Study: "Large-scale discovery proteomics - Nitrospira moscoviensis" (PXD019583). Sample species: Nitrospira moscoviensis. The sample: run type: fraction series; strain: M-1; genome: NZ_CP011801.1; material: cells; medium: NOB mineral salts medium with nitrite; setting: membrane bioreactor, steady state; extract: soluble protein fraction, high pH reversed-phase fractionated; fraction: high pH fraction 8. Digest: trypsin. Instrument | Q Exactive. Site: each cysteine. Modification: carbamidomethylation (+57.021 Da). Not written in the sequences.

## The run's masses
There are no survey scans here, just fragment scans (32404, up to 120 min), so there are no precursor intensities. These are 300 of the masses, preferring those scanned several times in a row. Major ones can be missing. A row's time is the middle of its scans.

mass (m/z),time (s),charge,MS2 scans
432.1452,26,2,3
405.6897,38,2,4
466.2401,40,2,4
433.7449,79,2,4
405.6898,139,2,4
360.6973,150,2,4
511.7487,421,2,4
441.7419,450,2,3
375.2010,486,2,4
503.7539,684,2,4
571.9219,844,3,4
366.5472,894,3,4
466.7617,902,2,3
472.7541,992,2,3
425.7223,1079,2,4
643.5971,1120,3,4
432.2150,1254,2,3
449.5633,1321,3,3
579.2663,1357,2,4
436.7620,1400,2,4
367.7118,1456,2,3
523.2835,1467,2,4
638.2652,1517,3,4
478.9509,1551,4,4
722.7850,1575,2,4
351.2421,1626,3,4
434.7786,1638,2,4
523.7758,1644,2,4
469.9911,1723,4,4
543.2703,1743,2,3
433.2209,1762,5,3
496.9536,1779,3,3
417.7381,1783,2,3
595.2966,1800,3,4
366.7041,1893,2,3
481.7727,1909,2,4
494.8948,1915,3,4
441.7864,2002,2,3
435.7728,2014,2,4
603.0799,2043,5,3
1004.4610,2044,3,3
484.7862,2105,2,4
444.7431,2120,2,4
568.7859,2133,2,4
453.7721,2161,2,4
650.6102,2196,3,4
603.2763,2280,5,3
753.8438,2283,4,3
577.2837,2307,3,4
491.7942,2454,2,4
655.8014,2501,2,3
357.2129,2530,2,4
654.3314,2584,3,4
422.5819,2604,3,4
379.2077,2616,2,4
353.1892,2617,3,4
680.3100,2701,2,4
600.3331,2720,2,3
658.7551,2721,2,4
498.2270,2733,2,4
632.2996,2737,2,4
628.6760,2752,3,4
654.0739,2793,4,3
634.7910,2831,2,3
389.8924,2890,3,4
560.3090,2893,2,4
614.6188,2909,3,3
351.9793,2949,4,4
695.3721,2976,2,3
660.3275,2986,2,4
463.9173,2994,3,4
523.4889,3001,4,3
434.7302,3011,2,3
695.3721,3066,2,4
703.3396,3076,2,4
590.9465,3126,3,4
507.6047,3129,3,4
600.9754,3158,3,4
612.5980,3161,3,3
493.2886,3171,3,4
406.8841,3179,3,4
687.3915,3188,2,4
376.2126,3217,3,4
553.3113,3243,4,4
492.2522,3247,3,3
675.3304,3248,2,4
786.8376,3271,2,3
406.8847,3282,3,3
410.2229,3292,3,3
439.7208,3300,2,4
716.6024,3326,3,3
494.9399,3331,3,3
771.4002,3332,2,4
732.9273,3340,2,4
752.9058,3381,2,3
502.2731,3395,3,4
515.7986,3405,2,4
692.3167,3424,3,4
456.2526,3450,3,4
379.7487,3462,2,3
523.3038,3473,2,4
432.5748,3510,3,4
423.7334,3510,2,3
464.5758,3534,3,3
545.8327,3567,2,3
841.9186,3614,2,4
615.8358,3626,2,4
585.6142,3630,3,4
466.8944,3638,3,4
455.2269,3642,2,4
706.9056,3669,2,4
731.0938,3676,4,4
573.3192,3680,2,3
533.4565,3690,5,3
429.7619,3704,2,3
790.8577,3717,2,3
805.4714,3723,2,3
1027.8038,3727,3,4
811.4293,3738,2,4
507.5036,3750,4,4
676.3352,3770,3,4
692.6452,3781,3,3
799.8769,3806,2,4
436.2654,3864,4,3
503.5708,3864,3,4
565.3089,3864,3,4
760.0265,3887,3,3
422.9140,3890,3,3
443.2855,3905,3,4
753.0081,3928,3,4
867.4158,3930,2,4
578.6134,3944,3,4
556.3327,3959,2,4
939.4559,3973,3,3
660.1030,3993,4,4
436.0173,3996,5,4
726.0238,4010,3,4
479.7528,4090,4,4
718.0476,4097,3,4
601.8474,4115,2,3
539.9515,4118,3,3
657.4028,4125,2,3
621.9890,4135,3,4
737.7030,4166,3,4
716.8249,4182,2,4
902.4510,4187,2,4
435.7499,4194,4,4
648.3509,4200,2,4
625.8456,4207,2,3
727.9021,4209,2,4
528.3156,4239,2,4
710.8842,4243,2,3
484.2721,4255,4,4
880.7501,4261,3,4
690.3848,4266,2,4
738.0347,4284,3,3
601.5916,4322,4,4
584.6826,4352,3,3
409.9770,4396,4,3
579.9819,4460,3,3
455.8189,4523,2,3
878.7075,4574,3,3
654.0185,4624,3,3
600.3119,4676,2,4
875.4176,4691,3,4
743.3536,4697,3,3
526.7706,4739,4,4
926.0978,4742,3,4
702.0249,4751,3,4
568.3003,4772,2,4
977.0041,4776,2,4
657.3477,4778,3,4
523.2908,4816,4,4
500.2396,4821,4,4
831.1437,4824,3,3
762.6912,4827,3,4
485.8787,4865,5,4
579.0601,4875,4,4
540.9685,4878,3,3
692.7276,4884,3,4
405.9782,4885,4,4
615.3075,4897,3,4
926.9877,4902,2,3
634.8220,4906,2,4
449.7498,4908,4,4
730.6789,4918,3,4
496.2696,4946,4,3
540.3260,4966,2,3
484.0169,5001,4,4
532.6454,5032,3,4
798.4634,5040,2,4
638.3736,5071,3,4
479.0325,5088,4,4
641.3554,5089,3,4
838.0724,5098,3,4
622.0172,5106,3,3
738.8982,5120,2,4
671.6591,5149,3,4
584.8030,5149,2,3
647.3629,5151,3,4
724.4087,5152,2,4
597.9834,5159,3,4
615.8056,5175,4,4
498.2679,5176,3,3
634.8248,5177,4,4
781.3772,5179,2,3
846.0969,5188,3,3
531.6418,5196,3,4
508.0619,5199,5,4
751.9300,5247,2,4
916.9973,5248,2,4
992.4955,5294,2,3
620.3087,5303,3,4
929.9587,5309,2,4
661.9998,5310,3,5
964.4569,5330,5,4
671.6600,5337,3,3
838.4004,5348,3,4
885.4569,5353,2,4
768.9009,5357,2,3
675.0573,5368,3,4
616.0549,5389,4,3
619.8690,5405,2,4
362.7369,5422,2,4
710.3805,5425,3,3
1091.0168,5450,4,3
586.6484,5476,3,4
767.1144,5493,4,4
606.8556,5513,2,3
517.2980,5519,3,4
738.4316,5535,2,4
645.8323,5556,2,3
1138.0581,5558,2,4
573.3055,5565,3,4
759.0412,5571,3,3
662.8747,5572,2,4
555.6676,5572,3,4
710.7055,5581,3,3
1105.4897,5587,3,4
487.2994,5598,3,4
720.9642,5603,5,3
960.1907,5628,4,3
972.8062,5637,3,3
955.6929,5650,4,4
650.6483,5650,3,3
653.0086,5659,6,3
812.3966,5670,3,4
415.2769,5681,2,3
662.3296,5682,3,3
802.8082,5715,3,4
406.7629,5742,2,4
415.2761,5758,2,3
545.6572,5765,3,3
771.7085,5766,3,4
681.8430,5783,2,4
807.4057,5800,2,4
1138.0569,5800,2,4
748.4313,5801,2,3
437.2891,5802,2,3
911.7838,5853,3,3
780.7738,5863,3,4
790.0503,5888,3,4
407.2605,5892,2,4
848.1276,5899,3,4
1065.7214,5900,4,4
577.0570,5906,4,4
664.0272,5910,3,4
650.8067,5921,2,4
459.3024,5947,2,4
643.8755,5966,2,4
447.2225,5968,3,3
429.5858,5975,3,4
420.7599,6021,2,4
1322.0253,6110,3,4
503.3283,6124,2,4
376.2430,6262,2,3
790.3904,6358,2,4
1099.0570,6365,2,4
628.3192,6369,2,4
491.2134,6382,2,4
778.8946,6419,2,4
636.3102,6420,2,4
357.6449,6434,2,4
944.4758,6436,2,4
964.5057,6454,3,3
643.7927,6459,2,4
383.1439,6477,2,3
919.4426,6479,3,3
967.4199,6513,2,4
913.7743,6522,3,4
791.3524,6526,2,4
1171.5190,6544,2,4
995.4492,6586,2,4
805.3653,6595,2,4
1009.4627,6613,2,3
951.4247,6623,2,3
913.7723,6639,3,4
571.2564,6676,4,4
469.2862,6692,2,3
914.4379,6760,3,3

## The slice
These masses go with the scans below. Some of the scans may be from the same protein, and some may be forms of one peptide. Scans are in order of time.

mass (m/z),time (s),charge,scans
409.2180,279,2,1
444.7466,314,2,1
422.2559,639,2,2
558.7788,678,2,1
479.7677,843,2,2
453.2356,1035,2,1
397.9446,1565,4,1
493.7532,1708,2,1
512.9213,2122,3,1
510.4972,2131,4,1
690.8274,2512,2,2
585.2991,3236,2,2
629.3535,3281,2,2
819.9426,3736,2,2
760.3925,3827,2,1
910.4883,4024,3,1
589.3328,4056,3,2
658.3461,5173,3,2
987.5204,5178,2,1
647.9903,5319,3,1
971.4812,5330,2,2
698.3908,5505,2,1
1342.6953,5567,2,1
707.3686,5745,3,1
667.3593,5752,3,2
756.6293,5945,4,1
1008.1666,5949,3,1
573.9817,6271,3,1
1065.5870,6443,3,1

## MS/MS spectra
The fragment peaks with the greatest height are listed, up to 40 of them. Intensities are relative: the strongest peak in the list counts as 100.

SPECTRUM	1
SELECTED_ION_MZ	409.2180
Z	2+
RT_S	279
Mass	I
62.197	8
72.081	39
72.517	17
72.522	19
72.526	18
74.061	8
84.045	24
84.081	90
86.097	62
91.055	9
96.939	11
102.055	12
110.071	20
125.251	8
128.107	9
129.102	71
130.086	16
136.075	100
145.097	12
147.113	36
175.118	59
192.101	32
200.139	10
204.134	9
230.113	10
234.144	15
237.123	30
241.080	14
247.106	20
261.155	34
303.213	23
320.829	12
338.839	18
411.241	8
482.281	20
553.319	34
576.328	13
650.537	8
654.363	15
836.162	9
Putative IDs:
#1 YTAAVHR (prob. 99%)
From: Putative Peptidase U62, TldE-like (NITMOv2_4830, A0A0K2GJR6)
Marked peaks: 72.081 imm. V, 74.061 imm. T, 110.071 imm. H, 136.075 imm. Y, 175.118 y(1)+, 237.123 a(2)+, 247.106 b(2)-H2O+, 411.241 y(3)+, 482.281 y(4)+, 553.319 y(5)+, 654.363 y(6)+

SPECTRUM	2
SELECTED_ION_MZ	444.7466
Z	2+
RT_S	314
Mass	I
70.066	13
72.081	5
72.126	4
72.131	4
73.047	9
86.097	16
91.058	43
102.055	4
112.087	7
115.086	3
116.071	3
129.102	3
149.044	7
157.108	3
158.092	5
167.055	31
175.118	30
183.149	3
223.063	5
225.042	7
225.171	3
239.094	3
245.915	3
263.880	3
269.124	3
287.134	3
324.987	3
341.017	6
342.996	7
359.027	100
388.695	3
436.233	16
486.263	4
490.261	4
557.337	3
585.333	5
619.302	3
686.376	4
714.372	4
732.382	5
Putative IDs:
#1 RLESVER (prob. 99%)
From: Putative Tol-Pal system protein YbgF (NITMOv2_3693, A0A0K2GGJ8)
Marked peaks: 72.081 imm. V, 86.097 imm. L/I, 102.055 imm. E, 112.087 imm. R-NH3, 157.108 y(1)-H2O+, 158.092 y(1)-NH3+, 175.118 y(1)+, 287.134 y(2)-NH3+, 436.233 precursor-NH3++, 486.263 b(4)+, 490.261 y(4)+, 557.337 a(5)+, 585.333 b(5)+, 619.302 y(5)+, 686.376 a(6)+, 714.372 b(6)+, 732.382 y(6)+

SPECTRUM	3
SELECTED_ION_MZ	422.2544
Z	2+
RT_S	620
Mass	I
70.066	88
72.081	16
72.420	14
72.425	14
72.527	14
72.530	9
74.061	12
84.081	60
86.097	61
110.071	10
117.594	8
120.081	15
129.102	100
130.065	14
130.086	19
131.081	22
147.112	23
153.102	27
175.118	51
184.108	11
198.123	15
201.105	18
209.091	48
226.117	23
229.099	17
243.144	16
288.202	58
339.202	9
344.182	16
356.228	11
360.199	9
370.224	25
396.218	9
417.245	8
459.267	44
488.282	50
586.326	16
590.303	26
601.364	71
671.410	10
Putative IDs:
#1 NKLAEIR (prob. 99%)
From: Putative Tol-Pal system protein YbgF (NITMOv2_3693, A0A0K2GGJ8)
Marked peaks: 84.081 imm. K-NH3, 86.097 imm. L/I, 175.118 y(1)+, 226.117 b(2)-NH3+, 243.144 b(2)+, 288.202 y(2)+, 339.202 b(3)-NH3+, 356.228 b(3)+, 417.245 y(3)+, 488.282 y(4)+, 601.364 y(5)+

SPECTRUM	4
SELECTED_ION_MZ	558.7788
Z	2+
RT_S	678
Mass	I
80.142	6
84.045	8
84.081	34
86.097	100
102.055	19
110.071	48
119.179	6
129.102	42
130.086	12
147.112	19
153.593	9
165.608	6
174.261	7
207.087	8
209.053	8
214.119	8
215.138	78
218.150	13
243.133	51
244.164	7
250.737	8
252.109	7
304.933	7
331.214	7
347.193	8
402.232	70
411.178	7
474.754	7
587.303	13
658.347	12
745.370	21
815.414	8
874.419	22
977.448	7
Putative IDs:
#1 LEESAGQPSAK (prob. 99%)
From: Putative Tol-Pal system protein YbgF (NITMOv2_3693, A0A0K2GGJ8)
Marked peaks: 84.045 imm. E-H2O, 84.081 imm. K-NH3, 86.097 imm. L/I, 102.055 imm. E, 129.102 y(1)-H2O+, 130.086 y(1)-NH3+, 147.112 y(1)+, 215.138 a(2)+, 218.150 y(2)+, 243.133 b(2)+, 402.232 y(4)+, 587.303 y(6)+, 658.347 y(7)+, 745.370 y(8)+, 874.419 y(9)+

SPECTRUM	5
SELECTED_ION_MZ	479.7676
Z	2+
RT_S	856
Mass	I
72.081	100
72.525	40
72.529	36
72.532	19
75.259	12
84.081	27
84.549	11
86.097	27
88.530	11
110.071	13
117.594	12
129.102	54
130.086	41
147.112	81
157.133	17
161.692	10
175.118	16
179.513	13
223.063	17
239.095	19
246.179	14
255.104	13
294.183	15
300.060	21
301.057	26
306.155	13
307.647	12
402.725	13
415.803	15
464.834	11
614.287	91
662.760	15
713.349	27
Putative IDs:
#1 DRVQDVVK (prob. 90%)
From: Putative Peptidase U62, TldE-like (NITMOv2_4830, A0A0K2GJR6)
Marked peaks: 72.081 imm. V, 84.081 imm. K-NH3, 129.102 y(1)-H2O+, 130.086 y(1)-NH3+, 147.112 y(1)+, 246.179 y(2)+, 255.104 b(2)-NH3+, 307.647 b(5)++, 614.287 b(5)+, 713.349 b(6)+

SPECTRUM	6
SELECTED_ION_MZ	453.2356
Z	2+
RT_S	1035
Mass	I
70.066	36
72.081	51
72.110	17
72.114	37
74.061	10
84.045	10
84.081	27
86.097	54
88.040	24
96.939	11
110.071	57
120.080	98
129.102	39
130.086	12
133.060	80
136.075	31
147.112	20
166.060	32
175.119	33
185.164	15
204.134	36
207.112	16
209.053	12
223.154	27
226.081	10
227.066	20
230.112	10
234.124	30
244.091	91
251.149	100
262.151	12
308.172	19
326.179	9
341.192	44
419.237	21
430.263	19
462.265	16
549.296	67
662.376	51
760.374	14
Putative IDs:
#1 DQLSTVSR (prob. 99%)
From: Putative Tol-Pal system protein YbgF (NITMOv2_3693, A0A0K2GGJ8)
Marked peaks: 72.081 imm. V, 74.061 imm. T, 84.045 imm. Q-NH3, 86.097 imm. L/I, 88.040 a(1)+, 175.119 y(1)+, 226.081 b(2)-H2O+, 227.066 b(2)-NH3+, 244.091 b(2)+, 262.151 y(2)+, 462.265 y(4)+, 549.296 y(5)+, 662.376 y(6)+

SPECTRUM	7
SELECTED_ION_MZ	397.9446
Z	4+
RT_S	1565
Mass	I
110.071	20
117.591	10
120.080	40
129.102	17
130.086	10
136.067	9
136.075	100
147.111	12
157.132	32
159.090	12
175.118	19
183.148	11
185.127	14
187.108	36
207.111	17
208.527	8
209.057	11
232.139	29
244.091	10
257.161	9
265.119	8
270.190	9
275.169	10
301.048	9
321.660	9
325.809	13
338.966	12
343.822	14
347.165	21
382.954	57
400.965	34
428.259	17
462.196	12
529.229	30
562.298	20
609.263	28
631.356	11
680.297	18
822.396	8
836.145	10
Putative IDs:
#1 RLEYANEAIGHCR (prob. 90%)
From: Putative Peptidase U62, TldE-like (NITMOv2_4830, A0A0K2GJR6)
Marked peaks: 110.071 imm. H, 136.075 imm. Y, 175.118 y(1)+, 265.119 y(4)++, 270.190 b(2)+, 321.660 y(5)++, 529.229 y(4)+, 562.298 b(4)+

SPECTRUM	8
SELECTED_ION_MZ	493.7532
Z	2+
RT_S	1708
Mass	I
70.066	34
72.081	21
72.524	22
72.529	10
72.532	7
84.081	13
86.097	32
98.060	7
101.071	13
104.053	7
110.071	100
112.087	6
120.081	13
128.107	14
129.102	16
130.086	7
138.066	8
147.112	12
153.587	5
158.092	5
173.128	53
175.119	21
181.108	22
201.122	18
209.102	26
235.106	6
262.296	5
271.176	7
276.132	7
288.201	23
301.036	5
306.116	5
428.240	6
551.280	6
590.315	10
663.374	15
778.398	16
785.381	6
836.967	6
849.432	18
Putative IDs:
#1 HADFVELR (prob. 99%)
From: Putative Tol-Pal system protein YbgF (NITMOv2_3693, A0A0K2GGJ8)
Marked peaks: 72.081 imm. V, 86.097 imm. L/I, 110.071 imm. H, 112.087 imm. R-NH3, 120.081 imm. F, 158.092 y(1)-NH3+, 175.119 y(1)+, 181.108 a(2)+, 209.102 b(2)+, 271.176 y(2)-NH3+, 288.201 y(2)+, 306.116 b(3)-H2O+, 663.374 y(5)+, 778.398 y(6)+, 849.432 y(7)+

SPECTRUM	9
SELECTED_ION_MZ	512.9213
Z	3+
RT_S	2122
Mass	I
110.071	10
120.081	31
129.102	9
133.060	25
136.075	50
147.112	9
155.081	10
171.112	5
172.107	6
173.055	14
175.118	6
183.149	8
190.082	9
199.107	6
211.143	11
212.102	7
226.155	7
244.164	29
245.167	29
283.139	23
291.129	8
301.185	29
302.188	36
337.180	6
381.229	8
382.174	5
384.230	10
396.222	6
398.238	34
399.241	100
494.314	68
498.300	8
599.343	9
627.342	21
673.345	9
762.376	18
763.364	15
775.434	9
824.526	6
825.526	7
Putative IDs:
#1 RVLEEFPTSDESK (prob. 90%)
From: Putative Tol-Pal system protein YbgF (NITMOv2_3693, A0A0K2GGJ8)
Marked peaks: 120.081 b(2)-NH3++, 129.102 y(1)-H2O+, 147.112 y(1)+, 382.174 y(7)++, 498.300 b(4)+, 627.342 b(5)+

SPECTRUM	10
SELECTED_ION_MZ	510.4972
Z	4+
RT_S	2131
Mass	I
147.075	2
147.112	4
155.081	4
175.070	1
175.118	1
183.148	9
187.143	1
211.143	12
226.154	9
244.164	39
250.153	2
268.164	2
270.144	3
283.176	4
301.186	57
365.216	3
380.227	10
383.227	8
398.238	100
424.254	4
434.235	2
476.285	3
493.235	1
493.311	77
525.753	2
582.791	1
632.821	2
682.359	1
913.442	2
Putative IDs:
#1 SSGDDTLVTLHDQHVGTTR (prob. 90%)
From: Putative Peptidase U62, TldE-like (NITMOv2_4830, A0A0K2GJR6)
Marked peaks: 147.075 a(2)+, 175.070 b(2)+, 175.118 y(1)+, 434.235 y(4)+, 525.753 y(9)++, 632.821 y(11)++, 682.359 y(12)++, 913.442 y(8)+

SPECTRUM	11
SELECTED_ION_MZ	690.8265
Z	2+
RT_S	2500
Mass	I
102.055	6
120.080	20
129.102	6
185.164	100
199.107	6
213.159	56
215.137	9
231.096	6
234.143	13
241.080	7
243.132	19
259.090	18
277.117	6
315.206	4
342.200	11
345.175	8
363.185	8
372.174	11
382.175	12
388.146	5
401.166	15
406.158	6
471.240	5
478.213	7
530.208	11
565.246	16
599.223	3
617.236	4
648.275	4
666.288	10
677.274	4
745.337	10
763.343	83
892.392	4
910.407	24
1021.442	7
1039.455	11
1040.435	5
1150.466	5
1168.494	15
Relative to scan 9, the neutral mass is about 156.10 Da lighter. Recurring here: scan 9's y(7)++. Moved by the same mass: scan 9's b(4)+ to 342.200 (b(3)+ here), b(5)+ to 471.240 (b(4)+ here).
Putative IDs:
#1 VLEEFPTSDESK (prob. 99%)
From: Putative Tol-Pal system protein YbgF (NITMOv2_3693, A0A0K2GGJ8)
Marked peaks: 102.055 imm. E, 120.080 imm. F, 129.102 y(1)-H2O+, 185.164 a(2)+, 199.107 PT internal, 213.159 b(2)+, 215.137 LE-CO internal, 231.096 EE-CO internal, 234.143 y(2)+, 241.080 EE-H2O internal, 243.132 LE internal, 259.090 EE internal, 277.117 EF internal, 342.200 b(3)+, 345.175 y(3)-H2O+, 363.185 y(3)+, 372.174 LEE internal, 382.175 y(7)++, 388.146 EEF-H2O internal, 401.166 PTSD internal, 406.158 EEF internal, 471.240 b(4)+, 478.213 y(4)+, 530.208 PTSDE internal, 565.246 y(5)+, 617.236 PTSDES internal, 648.275 y(6)-H2O+, 666.288 y(6)+, 745.337 y(7)-H2O+, 763.343 y(7)+, 892.392 y(8)-H2O+, 910.407 y(8)+, 1021.442 y(9)-H2O+, 1039.455 y(9)+, 1168.494 y(10)+

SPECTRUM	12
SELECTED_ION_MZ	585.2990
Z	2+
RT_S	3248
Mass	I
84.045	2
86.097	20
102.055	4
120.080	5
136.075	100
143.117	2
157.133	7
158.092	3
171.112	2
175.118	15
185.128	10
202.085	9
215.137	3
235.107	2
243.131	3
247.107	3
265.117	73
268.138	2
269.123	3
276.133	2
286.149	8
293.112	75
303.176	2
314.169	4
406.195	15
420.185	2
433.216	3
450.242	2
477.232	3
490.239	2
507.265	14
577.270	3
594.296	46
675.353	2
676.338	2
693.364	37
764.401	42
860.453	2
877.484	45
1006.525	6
Putative IDs:
#1 YELAVSGFQR (prob. 99%)
From: Putative Tol-Pal system protein YbgF (NITMOv2_3693, A0A0K2GGJ8)
Marked peaks: 84.045 imm. E-H2O, 86.097 imm. L/I, 102.055 imm. E, 120.080 imm. F, 136.075 imm. Y, 143.117 AV-CO internal, 157.133 LA-CO internal, 158.092 y(1)-NH3+, 171.112 AV internal, 175.118 y(1)+, 185.128 LA internal, 215.137 EL-CO internal, 243.131 EL internal, 265.117 a(2)+, 276.133 FQ internal, 286.149 y(2)-NH3+, 293.112 b(2)+, 303.176 y(2)+, 314.169 ELA internal, 406.195 b(3)+, 420.185 SGFQ internal, 433.216 y(3)-NH3+, 450.242 y(3)+, 477.232 b(4)+, 490.239 y(4)-NH3+, 507.265 y(4)+, 577.270 y(5)-NH3+, 594.296 y(5)+, 675.353 y(6)-H2O+, 676.338 y(6)-NH3+, 693.364 y(6)+, 764.401 y(7)+, 860.453 y(8)-NH3+, 877.484 y(8)+, 1006.525 y(9)+

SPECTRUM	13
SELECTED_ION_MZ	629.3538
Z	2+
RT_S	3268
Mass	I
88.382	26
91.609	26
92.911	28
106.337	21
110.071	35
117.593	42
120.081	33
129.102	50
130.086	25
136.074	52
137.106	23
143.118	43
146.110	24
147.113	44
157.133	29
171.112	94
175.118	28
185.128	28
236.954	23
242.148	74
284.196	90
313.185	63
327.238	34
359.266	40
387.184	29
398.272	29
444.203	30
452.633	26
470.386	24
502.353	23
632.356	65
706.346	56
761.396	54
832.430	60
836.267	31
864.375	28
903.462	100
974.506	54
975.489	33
Putative IDs:
#1 LGLAAAETGDLVK (prob. 99%)
From: Putative Tol-Pal system protein YbgF (NITMOv2_3693, A0A0K2GGJ8)
Marked peaks: 129.102 y(1)-H2O+, 130.086 y(1)-NH3+, 143.118 a(2)+, 147.113 y(1)+, 157.133 LA-CO internal, 171.112 b(2)+, 185.128 LA internal, 242.148 GLA internal, 284.196 b(3)+, 313.185 GLAA internal, 359.266 y(3)+, 387.184 TGDL internal, 632.356 y(6)+, 761.396 y(7)+, 832.430 y(8)+, 903.462 y(9)+, 974.506 y(10)+

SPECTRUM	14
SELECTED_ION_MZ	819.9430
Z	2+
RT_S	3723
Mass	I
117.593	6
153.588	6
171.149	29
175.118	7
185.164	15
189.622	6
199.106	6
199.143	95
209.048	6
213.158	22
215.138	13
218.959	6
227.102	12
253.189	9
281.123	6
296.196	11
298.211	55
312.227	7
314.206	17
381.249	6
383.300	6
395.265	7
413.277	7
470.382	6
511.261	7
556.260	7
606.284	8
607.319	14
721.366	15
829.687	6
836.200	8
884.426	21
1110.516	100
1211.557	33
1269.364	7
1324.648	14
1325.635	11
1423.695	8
Putative IDs: no confident match

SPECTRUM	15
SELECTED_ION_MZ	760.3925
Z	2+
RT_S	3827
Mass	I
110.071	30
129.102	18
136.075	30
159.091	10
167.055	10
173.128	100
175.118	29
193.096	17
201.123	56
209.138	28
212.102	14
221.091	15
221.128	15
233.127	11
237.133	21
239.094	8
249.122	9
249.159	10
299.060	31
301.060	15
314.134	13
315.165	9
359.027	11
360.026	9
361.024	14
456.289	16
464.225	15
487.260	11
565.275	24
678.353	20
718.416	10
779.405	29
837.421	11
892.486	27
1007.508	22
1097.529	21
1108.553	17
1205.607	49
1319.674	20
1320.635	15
Putative IDs:
#1 TVNPTDLTLTGMTR (prob. 99%)
From: Putative Peptidase U62, TldE-like (NITMOv2_4830, A0A0K2GJR6)
Marked peaks: 173.128 a(2)+, 175.118 y(1)+, 201.123 b(2)+, 212.102 NP internal, 314.134 PTD internal, 315.165 b(3)+, 464.225 y(4)+, 565.275 y(5)+, 678.353 y(6)+, 779.405 y(7)+, 892.486 y(8)+, 1007.508 y(9)+, 1108.553 y(10)+, 1205.607 y(11)+, 1319.674 y(12)+

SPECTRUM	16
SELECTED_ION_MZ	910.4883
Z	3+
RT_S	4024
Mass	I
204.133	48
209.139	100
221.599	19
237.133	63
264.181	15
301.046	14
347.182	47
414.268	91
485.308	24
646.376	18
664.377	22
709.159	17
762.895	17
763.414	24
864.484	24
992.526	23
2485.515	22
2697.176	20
Putative IDs: no reliable match

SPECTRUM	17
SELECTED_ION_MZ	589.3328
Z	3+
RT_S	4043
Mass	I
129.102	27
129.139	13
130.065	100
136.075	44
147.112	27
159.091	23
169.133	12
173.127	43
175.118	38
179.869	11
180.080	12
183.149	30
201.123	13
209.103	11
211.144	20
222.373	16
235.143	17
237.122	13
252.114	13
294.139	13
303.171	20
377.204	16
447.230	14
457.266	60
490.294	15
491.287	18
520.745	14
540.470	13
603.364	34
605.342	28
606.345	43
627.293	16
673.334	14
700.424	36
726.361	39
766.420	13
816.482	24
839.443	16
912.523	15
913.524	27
Putative IDs:
#1 SLSMHAVLVQPLLTEK (prob. 99%)
From: Large ribosomal subunit protein uL23 (rplW, A0A0K2G9I7)
Marked peaks: 129.102 y(1)-H2O+, 147.112 y(1)+, 173.127 a(2)+, 201.123 b(2)+, 377.204 y(3)+, 457.266 LLTE internal, 490.294 y(4)+, 603.364 y(5)+, 627.293 b(6)+, 700.424 y(6)+, 726.361 b(7)+, 839.443 b(8)+

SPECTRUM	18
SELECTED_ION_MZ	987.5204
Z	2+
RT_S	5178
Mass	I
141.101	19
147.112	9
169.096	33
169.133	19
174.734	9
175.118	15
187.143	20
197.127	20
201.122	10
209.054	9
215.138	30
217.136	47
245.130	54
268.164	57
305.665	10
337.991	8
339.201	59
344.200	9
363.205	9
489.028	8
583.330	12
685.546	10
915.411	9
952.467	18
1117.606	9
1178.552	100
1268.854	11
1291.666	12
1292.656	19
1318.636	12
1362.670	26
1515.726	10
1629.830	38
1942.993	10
Putative IDs:
#1 MLVPAVALPEFHFSSATR picked at isotope +1 (prob. 90%)
From: Putative Peptidase U62, TldE-like (NITMOv2_4830, A0A0K2GJR6)
Marked peaks: 141.101 PA-CO internal, 169.096 PA internal, 169.133 VP-CO internal, 175.118 y(1)+, 197.127 VP internal, 217.136 a(2)+, 245.130 b(2)+, 268.164 VPA internal, 339.201 PAVA internal, 344.200 b(3)+, 952.467 y(8)+, 1178.552 y(10)+, 1362.670 y(12)+, 1629.830 y(15)+

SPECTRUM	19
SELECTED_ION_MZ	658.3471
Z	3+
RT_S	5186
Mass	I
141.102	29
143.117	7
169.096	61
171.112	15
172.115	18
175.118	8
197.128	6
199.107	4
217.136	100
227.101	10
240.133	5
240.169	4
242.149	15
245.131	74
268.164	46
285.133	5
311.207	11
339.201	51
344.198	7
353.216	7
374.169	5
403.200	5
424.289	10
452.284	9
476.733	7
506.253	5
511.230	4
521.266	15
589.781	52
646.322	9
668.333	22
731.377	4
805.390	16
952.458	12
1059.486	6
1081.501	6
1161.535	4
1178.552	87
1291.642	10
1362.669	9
Putative IDs:
#1 MLVPAVALPEFHFSSATR (prob. 99%)
From: Putative Peptidase U62, TldE-like (NITMOv2_4830, A0A0K2GJR6)
Marked peaks: 141.102 PA-CO internal, 143.117 AV-CO internal, 169.096 PA internal, 171.112 AV internal, 175.118 y(1)+, 197.128 VP internal, 199.107 PE-CO internal, 217.136 a(2)+, 227.101 PE internal, 242.149 AVA internal, 245.131 b(2)+, 268.164 VPA internal, 285.133 FH internal, 339.201 PAVA internal, 344.198 b(3)+, 374.169 PEF internal, 403.200 y(7)++, 452.284 PAVAL internal, 476.733 y(8)++, 511.230 PEFH internal, 521.266 y(5)+, 589.781 y(10)++, 646.322 y(11)++, 668.333 y(6)+, 731.377 y(13)++, 805.390 y(7)+, 952.458 y(8)+, 1081.501 y(9)+, 1161.535 y(10)-NH3+, 1178.552 y(10)+, 1291.642 y(11)+, 1362.669 y(12)+

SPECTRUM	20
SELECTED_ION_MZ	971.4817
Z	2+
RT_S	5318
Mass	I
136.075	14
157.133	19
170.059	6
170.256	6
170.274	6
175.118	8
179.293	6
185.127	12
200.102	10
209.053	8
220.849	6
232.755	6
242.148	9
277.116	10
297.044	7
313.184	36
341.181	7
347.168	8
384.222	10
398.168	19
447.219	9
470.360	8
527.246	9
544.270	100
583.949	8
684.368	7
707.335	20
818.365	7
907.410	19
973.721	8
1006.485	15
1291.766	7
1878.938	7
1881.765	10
Putative IDs:
#1 AIQAFEYLVAEYPGNEK (prob. 99%)
From: Putative Tol-Pal system protein YbgF (NITMOv2_3693, A0A0K2GGJ8)
Marked peaks: 136.075 imm. Y, 157.133 a(2)+, 185.127 b(2)+, 200.102 QA internal, 242.148 IQ internal, 277.116 FE internal, 313.184 b(3)+, 347.168 QAF internal, 384.222 b(4)+, 398.168 PGNE internal, 447.219 y(4)+, 527.246 y(5)-NH3+, 544.270 y(5)+, 707.335 y(6)+, 818.365 y(7)-H2O+, 907.410 y(8)+, 1006.485 y(9)+

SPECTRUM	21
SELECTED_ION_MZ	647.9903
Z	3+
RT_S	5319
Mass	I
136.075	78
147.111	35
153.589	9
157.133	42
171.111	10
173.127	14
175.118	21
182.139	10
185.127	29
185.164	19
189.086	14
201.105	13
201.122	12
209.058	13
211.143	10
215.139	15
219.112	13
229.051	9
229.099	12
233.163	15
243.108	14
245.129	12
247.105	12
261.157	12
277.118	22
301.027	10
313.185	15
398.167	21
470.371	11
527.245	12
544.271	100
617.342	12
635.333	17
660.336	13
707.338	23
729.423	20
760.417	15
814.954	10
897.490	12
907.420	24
The same neutral mass as scan 20, at another charge and at about the same time. Shared peaks include that scan's b(2)+, b(3)+, y(5)+, y(6)+ and y(8)+.
Putative IDs:
#1 AIQAFEYLVAEYPGNEK (prob. 90%)
From: Putative Tol-Pal system protein YbgF (NITMOv2_3693, A0A0K2GGJ8)
Marked peaks: 136.075 imm. Y, 147.111 y(1)+, 157.133 a(2)+, 171.111 VA internal, 185.127 b(2)+, 219.112 AF internal, 277.118 FE internal, 313.185 b(3)+, 398.167 PGNE internal, 527.245 y(5)-NH3+, 544.271 y(5)+, 660.336 b(6)+, 707.338 y(6)+, 907.420 y(8)+

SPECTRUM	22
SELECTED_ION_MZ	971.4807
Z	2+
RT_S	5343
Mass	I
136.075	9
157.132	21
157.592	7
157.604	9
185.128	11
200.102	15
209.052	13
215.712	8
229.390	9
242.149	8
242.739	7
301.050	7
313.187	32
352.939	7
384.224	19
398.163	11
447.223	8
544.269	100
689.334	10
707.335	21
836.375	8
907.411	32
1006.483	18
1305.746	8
Same precursor as scan 20 and at about the same time. Recurring here: scan 20's b(2)+, b(3)+, b(4)+, y(4)+, y(5)+, y(6)+, y(8)+ and y(9)+.
Putative IDs:
#1 AIQAFEYLVAEYPGNEK (prob. 99%)
From: Putative Tol-Pal system protein YbgF (NITMOv2_3693, A0A0K2GGJ8)
Marked peaks: 136.075 imm. Y, 157.132 a(2)+, 185.128 b(2)+, 200.102 QA internal, 242.149 IQ internal, 313.187 b(3)+, 384.224 b(4)+, 447.223 y(4)+, 544.269 y(5)+, 707.335 y(6)+, 836.375 y(7)+, 907.411 y(8)+, 1006.483 y(9)+

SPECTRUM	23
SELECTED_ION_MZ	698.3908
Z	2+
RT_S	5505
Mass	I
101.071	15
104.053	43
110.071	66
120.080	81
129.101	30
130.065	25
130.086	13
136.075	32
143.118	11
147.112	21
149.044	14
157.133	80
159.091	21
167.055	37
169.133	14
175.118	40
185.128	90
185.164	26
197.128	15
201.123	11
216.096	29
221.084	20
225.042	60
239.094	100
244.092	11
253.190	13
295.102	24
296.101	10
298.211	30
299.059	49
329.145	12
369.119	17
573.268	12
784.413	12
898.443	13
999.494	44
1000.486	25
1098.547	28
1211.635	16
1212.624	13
Putative IDs:
#1 AILVTNFWYIR (prob. 99%)
From: Putative Peptidase U62, TldE-like (NITMOv2_4830, A0A0K2GJR6)
Marked peaks: 120.080 imm. F, 136.075 imm. Y, 157.133 a(2)+, 159.091 imm. W, 175.118 y(1)+, 185.128 b(2)+, 298.211 b(3)+, 784.413 y(5)+, 898.443 y(6)+, 999.494 y(7)+, 1098.547 y(8)+, 1211.635 y(9)+

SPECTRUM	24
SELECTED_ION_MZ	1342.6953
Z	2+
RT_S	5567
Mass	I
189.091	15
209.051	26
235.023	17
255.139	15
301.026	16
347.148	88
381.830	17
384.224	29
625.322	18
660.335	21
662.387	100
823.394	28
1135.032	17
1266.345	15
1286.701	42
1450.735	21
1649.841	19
Compared with scan 21, this peptide measures about 742.43 Da heavier. Recurring here: scan 21's b(6)+. Moved by the same mass: that scan's y(5)+ to 1286.701 (y(12)+ here), y(8)+ to 1649.841 (y(15)+ here).
Putative IDs:
#1 AIQAFEYLVAEYPGNEKVPAALYK (prob. 90%)
From: Putative Tol-Pal system protein YbgF (NITMOv2_3693, A0A0K2GGJ8)
Marked peaks: 384.224 b(4)+, 660.335 b(6)+, 662.387 y(6)+, 823.394 b(7)+, 1286.701 y(12)+, 1649.841 y(15)+

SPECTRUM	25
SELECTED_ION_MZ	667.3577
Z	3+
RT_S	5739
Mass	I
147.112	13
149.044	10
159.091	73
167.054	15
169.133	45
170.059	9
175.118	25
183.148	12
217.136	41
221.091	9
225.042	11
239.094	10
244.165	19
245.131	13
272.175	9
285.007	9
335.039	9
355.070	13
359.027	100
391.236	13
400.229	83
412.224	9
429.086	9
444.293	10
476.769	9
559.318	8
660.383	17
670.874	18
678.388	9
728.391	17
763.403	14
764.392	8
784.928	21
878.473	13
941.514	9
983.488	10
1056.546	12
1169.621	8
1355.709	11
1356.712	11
Putative IDs:
#1 LMWIDFQLAPLRDPAGR picked at isotope +1 (prob. 90%)
From: Oxygen sensor histidine kinase NreB (NITMOv2_2759, A0A0K2GE79)
Marked peaks: 159.091 imm. W, 175.118 y(1)+, 217.136 a(2)+, 245.131 b(2)+, 400.229 y(4)+, 476.769 y(9)++, 670.874 y(12)++, 728.391 y(13)++, 784.928 y(14)++

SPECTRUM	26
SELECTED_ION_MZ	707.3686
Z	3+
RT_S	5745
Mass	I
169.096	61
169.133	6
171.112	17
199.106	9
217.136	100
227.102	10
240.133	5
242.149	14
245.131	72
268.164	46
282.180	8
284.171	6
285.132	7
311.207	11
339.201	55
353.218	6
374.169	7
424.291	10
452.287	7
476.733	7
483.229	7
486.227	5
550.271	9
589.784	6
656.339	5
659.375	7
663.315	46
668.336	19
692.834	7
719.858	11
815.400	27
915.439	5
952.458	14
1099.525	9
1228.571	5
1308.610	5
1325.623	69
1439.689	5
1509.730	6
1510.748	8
Compared with scan 19, the neutral mass is about 147.06 Da heavier. Recurring here: scan 19's b(2)+. Shifted by that mass, divided by the ion's charge: scan 19's y(5)+ to 668.336 (y(6)+ here), y(6)+ to 815.400 (y(7)+ here), y(7)+ to 952.458 (y(8)+ here), y(7)++ to 476.733 (y(8)++ here), y(8)+ to 1099.525 (y(9)+ here).
Putative IDs:
#1 MLVPAVALPEFHFSSATRF (prob. 99%)
From: Putative Peptidase U62, TldE-like (NITMOv2_4830, A0A0K2GJR6)
Marked peaks: 169.096 PA internal, 171.112 AV internal, 199.106 PE-CO internal, 217.136 a(2)+, 227.102 PE internal, 242.149 AVA internal, 245.131 b(2)+, 268.164 VPA internal, 282.180 ALP internal, 285.132 FH internal, 339.201 PAVA internal, 374.169 PEF internal, 452.287 PAVAL internal, 476.733 y(8)++, 550.271 y(9)++, 663.315 y(11)++, 668.336 y(6)+, 719.858 y(12)++, 815.400 y(7)+, 952.458 y(8)+, 1099.525 y(9)+, 1228.571 y(10)+, 1325.623 y(11)+, 1509.730 y(13)+

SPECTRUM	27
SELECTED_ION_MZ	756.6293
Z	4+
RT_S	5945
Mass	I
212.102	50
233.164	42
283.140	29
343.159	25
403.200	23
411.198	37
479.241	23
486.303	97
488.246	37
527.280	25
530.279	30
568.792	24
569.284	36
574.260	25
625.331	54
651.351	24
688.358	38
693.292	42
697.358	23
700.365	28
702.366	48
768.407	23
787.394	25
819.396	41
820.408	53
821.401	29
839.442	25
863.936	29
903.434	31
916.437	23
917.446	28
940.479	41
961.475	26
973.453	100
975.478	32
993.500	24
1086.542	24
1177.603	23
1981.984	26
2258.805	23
Putative IDs:
#1 FIKDFPGTSLAPNAQYWLGESYYNLK picked at isotope +1 (prob. 90%)
From: Putative Tol-Pal system protein YbgF (NITMOv2_3693, A0A0K2GGJ8)
Marked peaks: 233.164 a(2)+, 283.140 APN internal, 343.159 PGTS internal, 411.198 PNAQ internal, 488.246 b(9)-H2O++, 527.280 PGTSLA internal, 574.260 PNAQY internal, 651.351 b(5)+, 700.365 y(5)+, 787.394 y(6)+, 916.437 y(7)+, 917.446 y(7)+ 13C, 973.453 y(8)+, 975.478 b(9)-H2O+, 993.500 b(9)+, 1086.542 y(9)+

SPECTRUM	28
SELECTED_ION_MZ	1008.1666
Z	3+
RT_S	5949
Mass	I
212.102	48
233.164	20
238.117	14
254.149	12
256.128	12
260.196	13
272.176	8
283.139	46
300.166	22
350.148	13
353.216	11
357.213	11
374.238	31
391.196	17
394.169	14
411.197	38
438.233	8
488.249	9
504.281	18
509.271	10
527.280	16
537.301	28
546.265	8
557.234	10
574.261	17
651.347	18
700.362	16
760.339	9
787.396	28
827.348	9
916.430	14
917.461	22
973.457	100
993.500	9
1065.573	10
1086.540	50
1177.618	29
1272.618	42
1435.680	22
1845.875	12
Putative IDs:
#1 FIKDFPGTSLAPNAQYWLGESYYNLK (prob. 99%)
From: Putative Tol-Pal system protein YbgF (NITMOv2_3693, A0A0K2GGJ8)
Marked peaks: 212.102 PN internal, 233.164 a(2)+, 238.117 PGT-H2O internal, 256.128 PGT internal, 260.196 y(2)+, 283.139 APN internal, 350.148 YW internal, 357.213 y(3)-NH3+, 374.238 y(3)+, 391.196 KDF internal, 411.197 PNAQ internal, 488.249 b(9)-H2O++, 504.281 b(4)+, 527.280 PGTSLA internal, 537.301 y(4)+, 574.261 PNAQY internal, 651.347 b(5)+, 700.362 y(5)+, 760.339 PNAQYW internal, 787.396 y(6)+, 916.430 y(7)+, 973.457 y(8)+, 993.500 b(9)+, 1086.540 y(9)+, 1177.618 b(11)+, 1272.618 y(10)+, 1435.680 y(11)+, 1845.875 y(15)+

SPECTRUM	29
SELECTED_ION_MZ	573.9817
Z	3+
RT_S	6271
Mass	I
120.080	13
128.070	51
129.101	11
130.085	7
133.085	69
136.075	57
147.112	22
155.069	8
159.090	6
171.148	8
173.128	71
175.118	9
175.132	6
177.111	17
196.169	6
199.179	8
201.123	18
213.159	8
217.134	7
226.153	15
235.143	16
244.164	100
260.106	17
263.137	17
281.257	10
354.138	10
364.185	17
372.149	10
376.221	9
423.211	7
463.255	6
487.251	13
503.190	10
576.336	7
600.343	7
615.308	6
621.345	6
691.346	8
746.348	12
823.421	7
Putative IDs:
#1 SLYVLLTALMQAGDPK (prob. 99%)
From: HTH cro/C1-type domain-containing protein (NITMOv2_3167, A0A0K2GF37)
Marked peaks: 129.101 y(1)-H2O+, 130.085 y(1)-NH3+, 136.075 imm. Y, 147.112 y(1)+, 173.128 a(2)+, 201.123 b(2)+, 213.159 VL internal, 226.153 y(2)-H2O+, 235.143 YV-CO internal, 244.164 y(2)+, 260.106 MQ internal, 263.137 YV internal, 364.185 b(3)+, 372.149 QAGD internal, 376.221 LYV internal, 463.255 b(4)+, 487.251 y(5)+, 576.336 b(5)+, 615.308 y(6)+, 746.348 y(7)+

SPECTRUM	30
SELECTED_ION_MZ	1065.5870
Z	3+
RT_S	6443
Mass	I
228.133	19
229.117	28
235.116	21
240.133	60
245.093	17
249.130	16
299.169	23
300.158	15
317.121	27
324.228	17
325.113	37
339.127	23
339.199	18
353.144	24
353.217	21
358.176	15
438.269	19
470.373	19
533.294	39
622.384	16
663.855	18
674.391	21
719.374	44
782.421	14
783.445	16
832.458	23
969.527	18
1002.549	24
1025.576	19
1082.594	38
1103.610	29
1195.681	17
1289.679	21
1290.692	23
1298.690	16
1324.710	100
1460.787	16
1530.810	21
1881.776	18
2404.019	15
Putative IDs:
#1 DLAPGRYPVILEPAAVAGLWTGLIWSLDAK picked at isotope +2 (prob. 90%)
From: Putative Peptidase U62, TldE-like (NITMOv2_4830, A0A0K2GJR6)
Marked peaks: 228.133 VAG internal, 229.117 b(2)+, 240.133 PAA internal, 299.169 AVAG internal, 300.158 b(3)+, 339.199 LAPG internal, 533.294 y(5)+, 719.374 y(6)+, 782.421 b(15)++, 832.458 y(7)+, 969.527 b(9)+, 1002.549 y(9)+, 1082.594 b(10)+, 1103.610 y(10)+, 1195.681 b(11)+, 1289.679 y(11)+, 1290.692 y(11)+ 13C, 1324.710 b(12)+, 1530.810 y(14)+

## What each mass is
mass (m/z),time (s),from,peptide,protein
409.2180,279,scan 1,YTAAVHR,"Putative Peptidase U62, TldE-like (A0A0K2GJR6)"
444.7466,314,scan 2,RLESVER,Putative Tol-Pal system protein YbgF (A0A0K2GGJ8)
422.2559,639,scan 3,NKLAEIR,Putative Tol-Pal system protein YbgF (A0A0K2GGJ8)
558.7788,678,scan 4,LEESAGQPSAK,Putative Tol-Pal system protein YbgF (A0A0K2GGJ8)
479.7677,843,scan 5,DRVQDVVK,"Putative Peptidase U62, TldE-like (A0A0K2GJR6)"
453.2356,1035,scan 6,DQLSTVSR,Putative Tol-Pal system protein YbgF (A0A0K2GGJ8)
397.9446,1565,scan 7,RLEYANEAIGHCR,"Putative Peptidase U62, TldE-like (A0A0K2GJR6)"
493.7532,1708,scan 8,HADFVELR,Putative Tol-Pal system protein YbgF (A0A0K2GGJ8)
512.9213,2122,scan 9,RVLEEFPTSDESK,Putative Tol-Pal system protein YbgF (A0A0K2GGJ8)
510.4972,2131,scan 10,SSGDDTLVTLHDQHVGTTR,"Putative Peptidase U62, TldE-like (A0A0K2GJR6)"
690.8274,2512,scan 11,VLEEFPTSDESK,Putative Tol-Pal system protein YbgF (A0A0K2GGJ8)
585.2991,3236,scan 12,YELAVSGFQR,Putative Tol-Pal system protein YbgF (A0A0K2GGJ8)
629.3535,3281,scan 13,LGLAAAETGDLVK,Putative Tol-Pal system protein YbgF (A0A0K2GGJ8)
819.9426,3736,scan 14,not assigned,-
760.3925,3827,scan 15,TVNPTDLTLTGMTR,"Putative Peptidase U62, TldE-like (A0A0K2GJR6)"
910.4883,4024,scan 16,not assigned,-
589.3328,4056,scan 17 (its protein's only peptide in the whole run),SLSMHAVLVQPLLTEK,rplW (rests on one peptide)
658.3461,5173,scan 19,MLVPAVALPEFHFSSATR,"Putative Peptidase U62, TldE-like (A0A0K2GJR6)"
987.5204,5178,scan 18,MLVPAVALPEFHFSSATR picked at isotope +1,"Putative Peptidase U62, TldE-like (A0A0K2GJR6)"
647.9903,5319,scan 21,AIQAFEYLVAEYPGNEK,Putative Tol-Pal system protein YbgF (A0A0K2GGJ8)
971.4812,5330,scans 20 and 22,AIQAFEYLVAEYPGNEK,Putative Tol-Pal system protein YbgF (A0A0K2GGJ8)
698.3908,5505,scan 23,AILVTNFWYIR,"Putative Peptidase U62, TldE-like (A0A0K2GJR6)"
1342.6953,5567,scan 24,AIQAFEYLVAEYPGNEKVPAALYK,Putative Tol-Pal system protein YbgF (A0A0K2GGJ8)
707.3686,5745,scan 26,MLVPAVALPEFHFSSATRF,"Putative Peptidase U62, TldE-like (A0A0K2GJR6)"
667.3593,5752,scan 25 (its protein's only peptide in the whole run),LMWIDFQLAPLRDPAGR picked at isotope +1,Oxygen sensor histidine kinase NreB (A0A0K2GE79) (rests on one peptide)
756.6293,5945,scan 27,FIKDFPGTSLAPNAQYWLGESYYNLK picked at isotope +1,Putative Tol-Pal system protein YbgF (A0A0K2GGJ8)
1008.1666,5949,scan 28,FIKDFPGTSLAPNAQYWLGESYYNLK,Putative Tol-Pal system protein YbgF (A0A0K2GGJ8)
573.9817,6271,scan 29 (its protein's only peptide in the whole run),SLYVLLTALMQAGDPK,HTH cro/C1-type domain-containing protein (A0A0K2GF37) (rests on one peptide)
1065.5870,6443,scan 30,DLAPGRYPVILEPAAVAGLWTGLIWSLDAK picked at isotope +2,"Putative Peptidase U62, TldE-like (A0A0K2GJR6)"

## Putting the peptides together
- Scans 1, 5, 7, 10, 15, 18, 19, 23, 26 and 30: 9 peptides of Putative Peptidase U62, TldE-like (NITMOv2_4830, A0A0K2GJR6). These scans cover residues 30-48, 135-147, 227-256, 320-326, 346-353, 358-382 and 430-448 of its 448 residues.
- Scans 2, 3, 4, 6, 8, 9, 11, 12, 13, 20, 21, 22, 24, 27 and 28: 12 peptides of Putative Tol-Pal system protein YbgF (NITMOv2_3693, A0A0K2GGJ8). These scans cover residues 30-45, 60-66, 94-104, 154-189, 194-230, 237-249 and 253-259 of its 259 residues.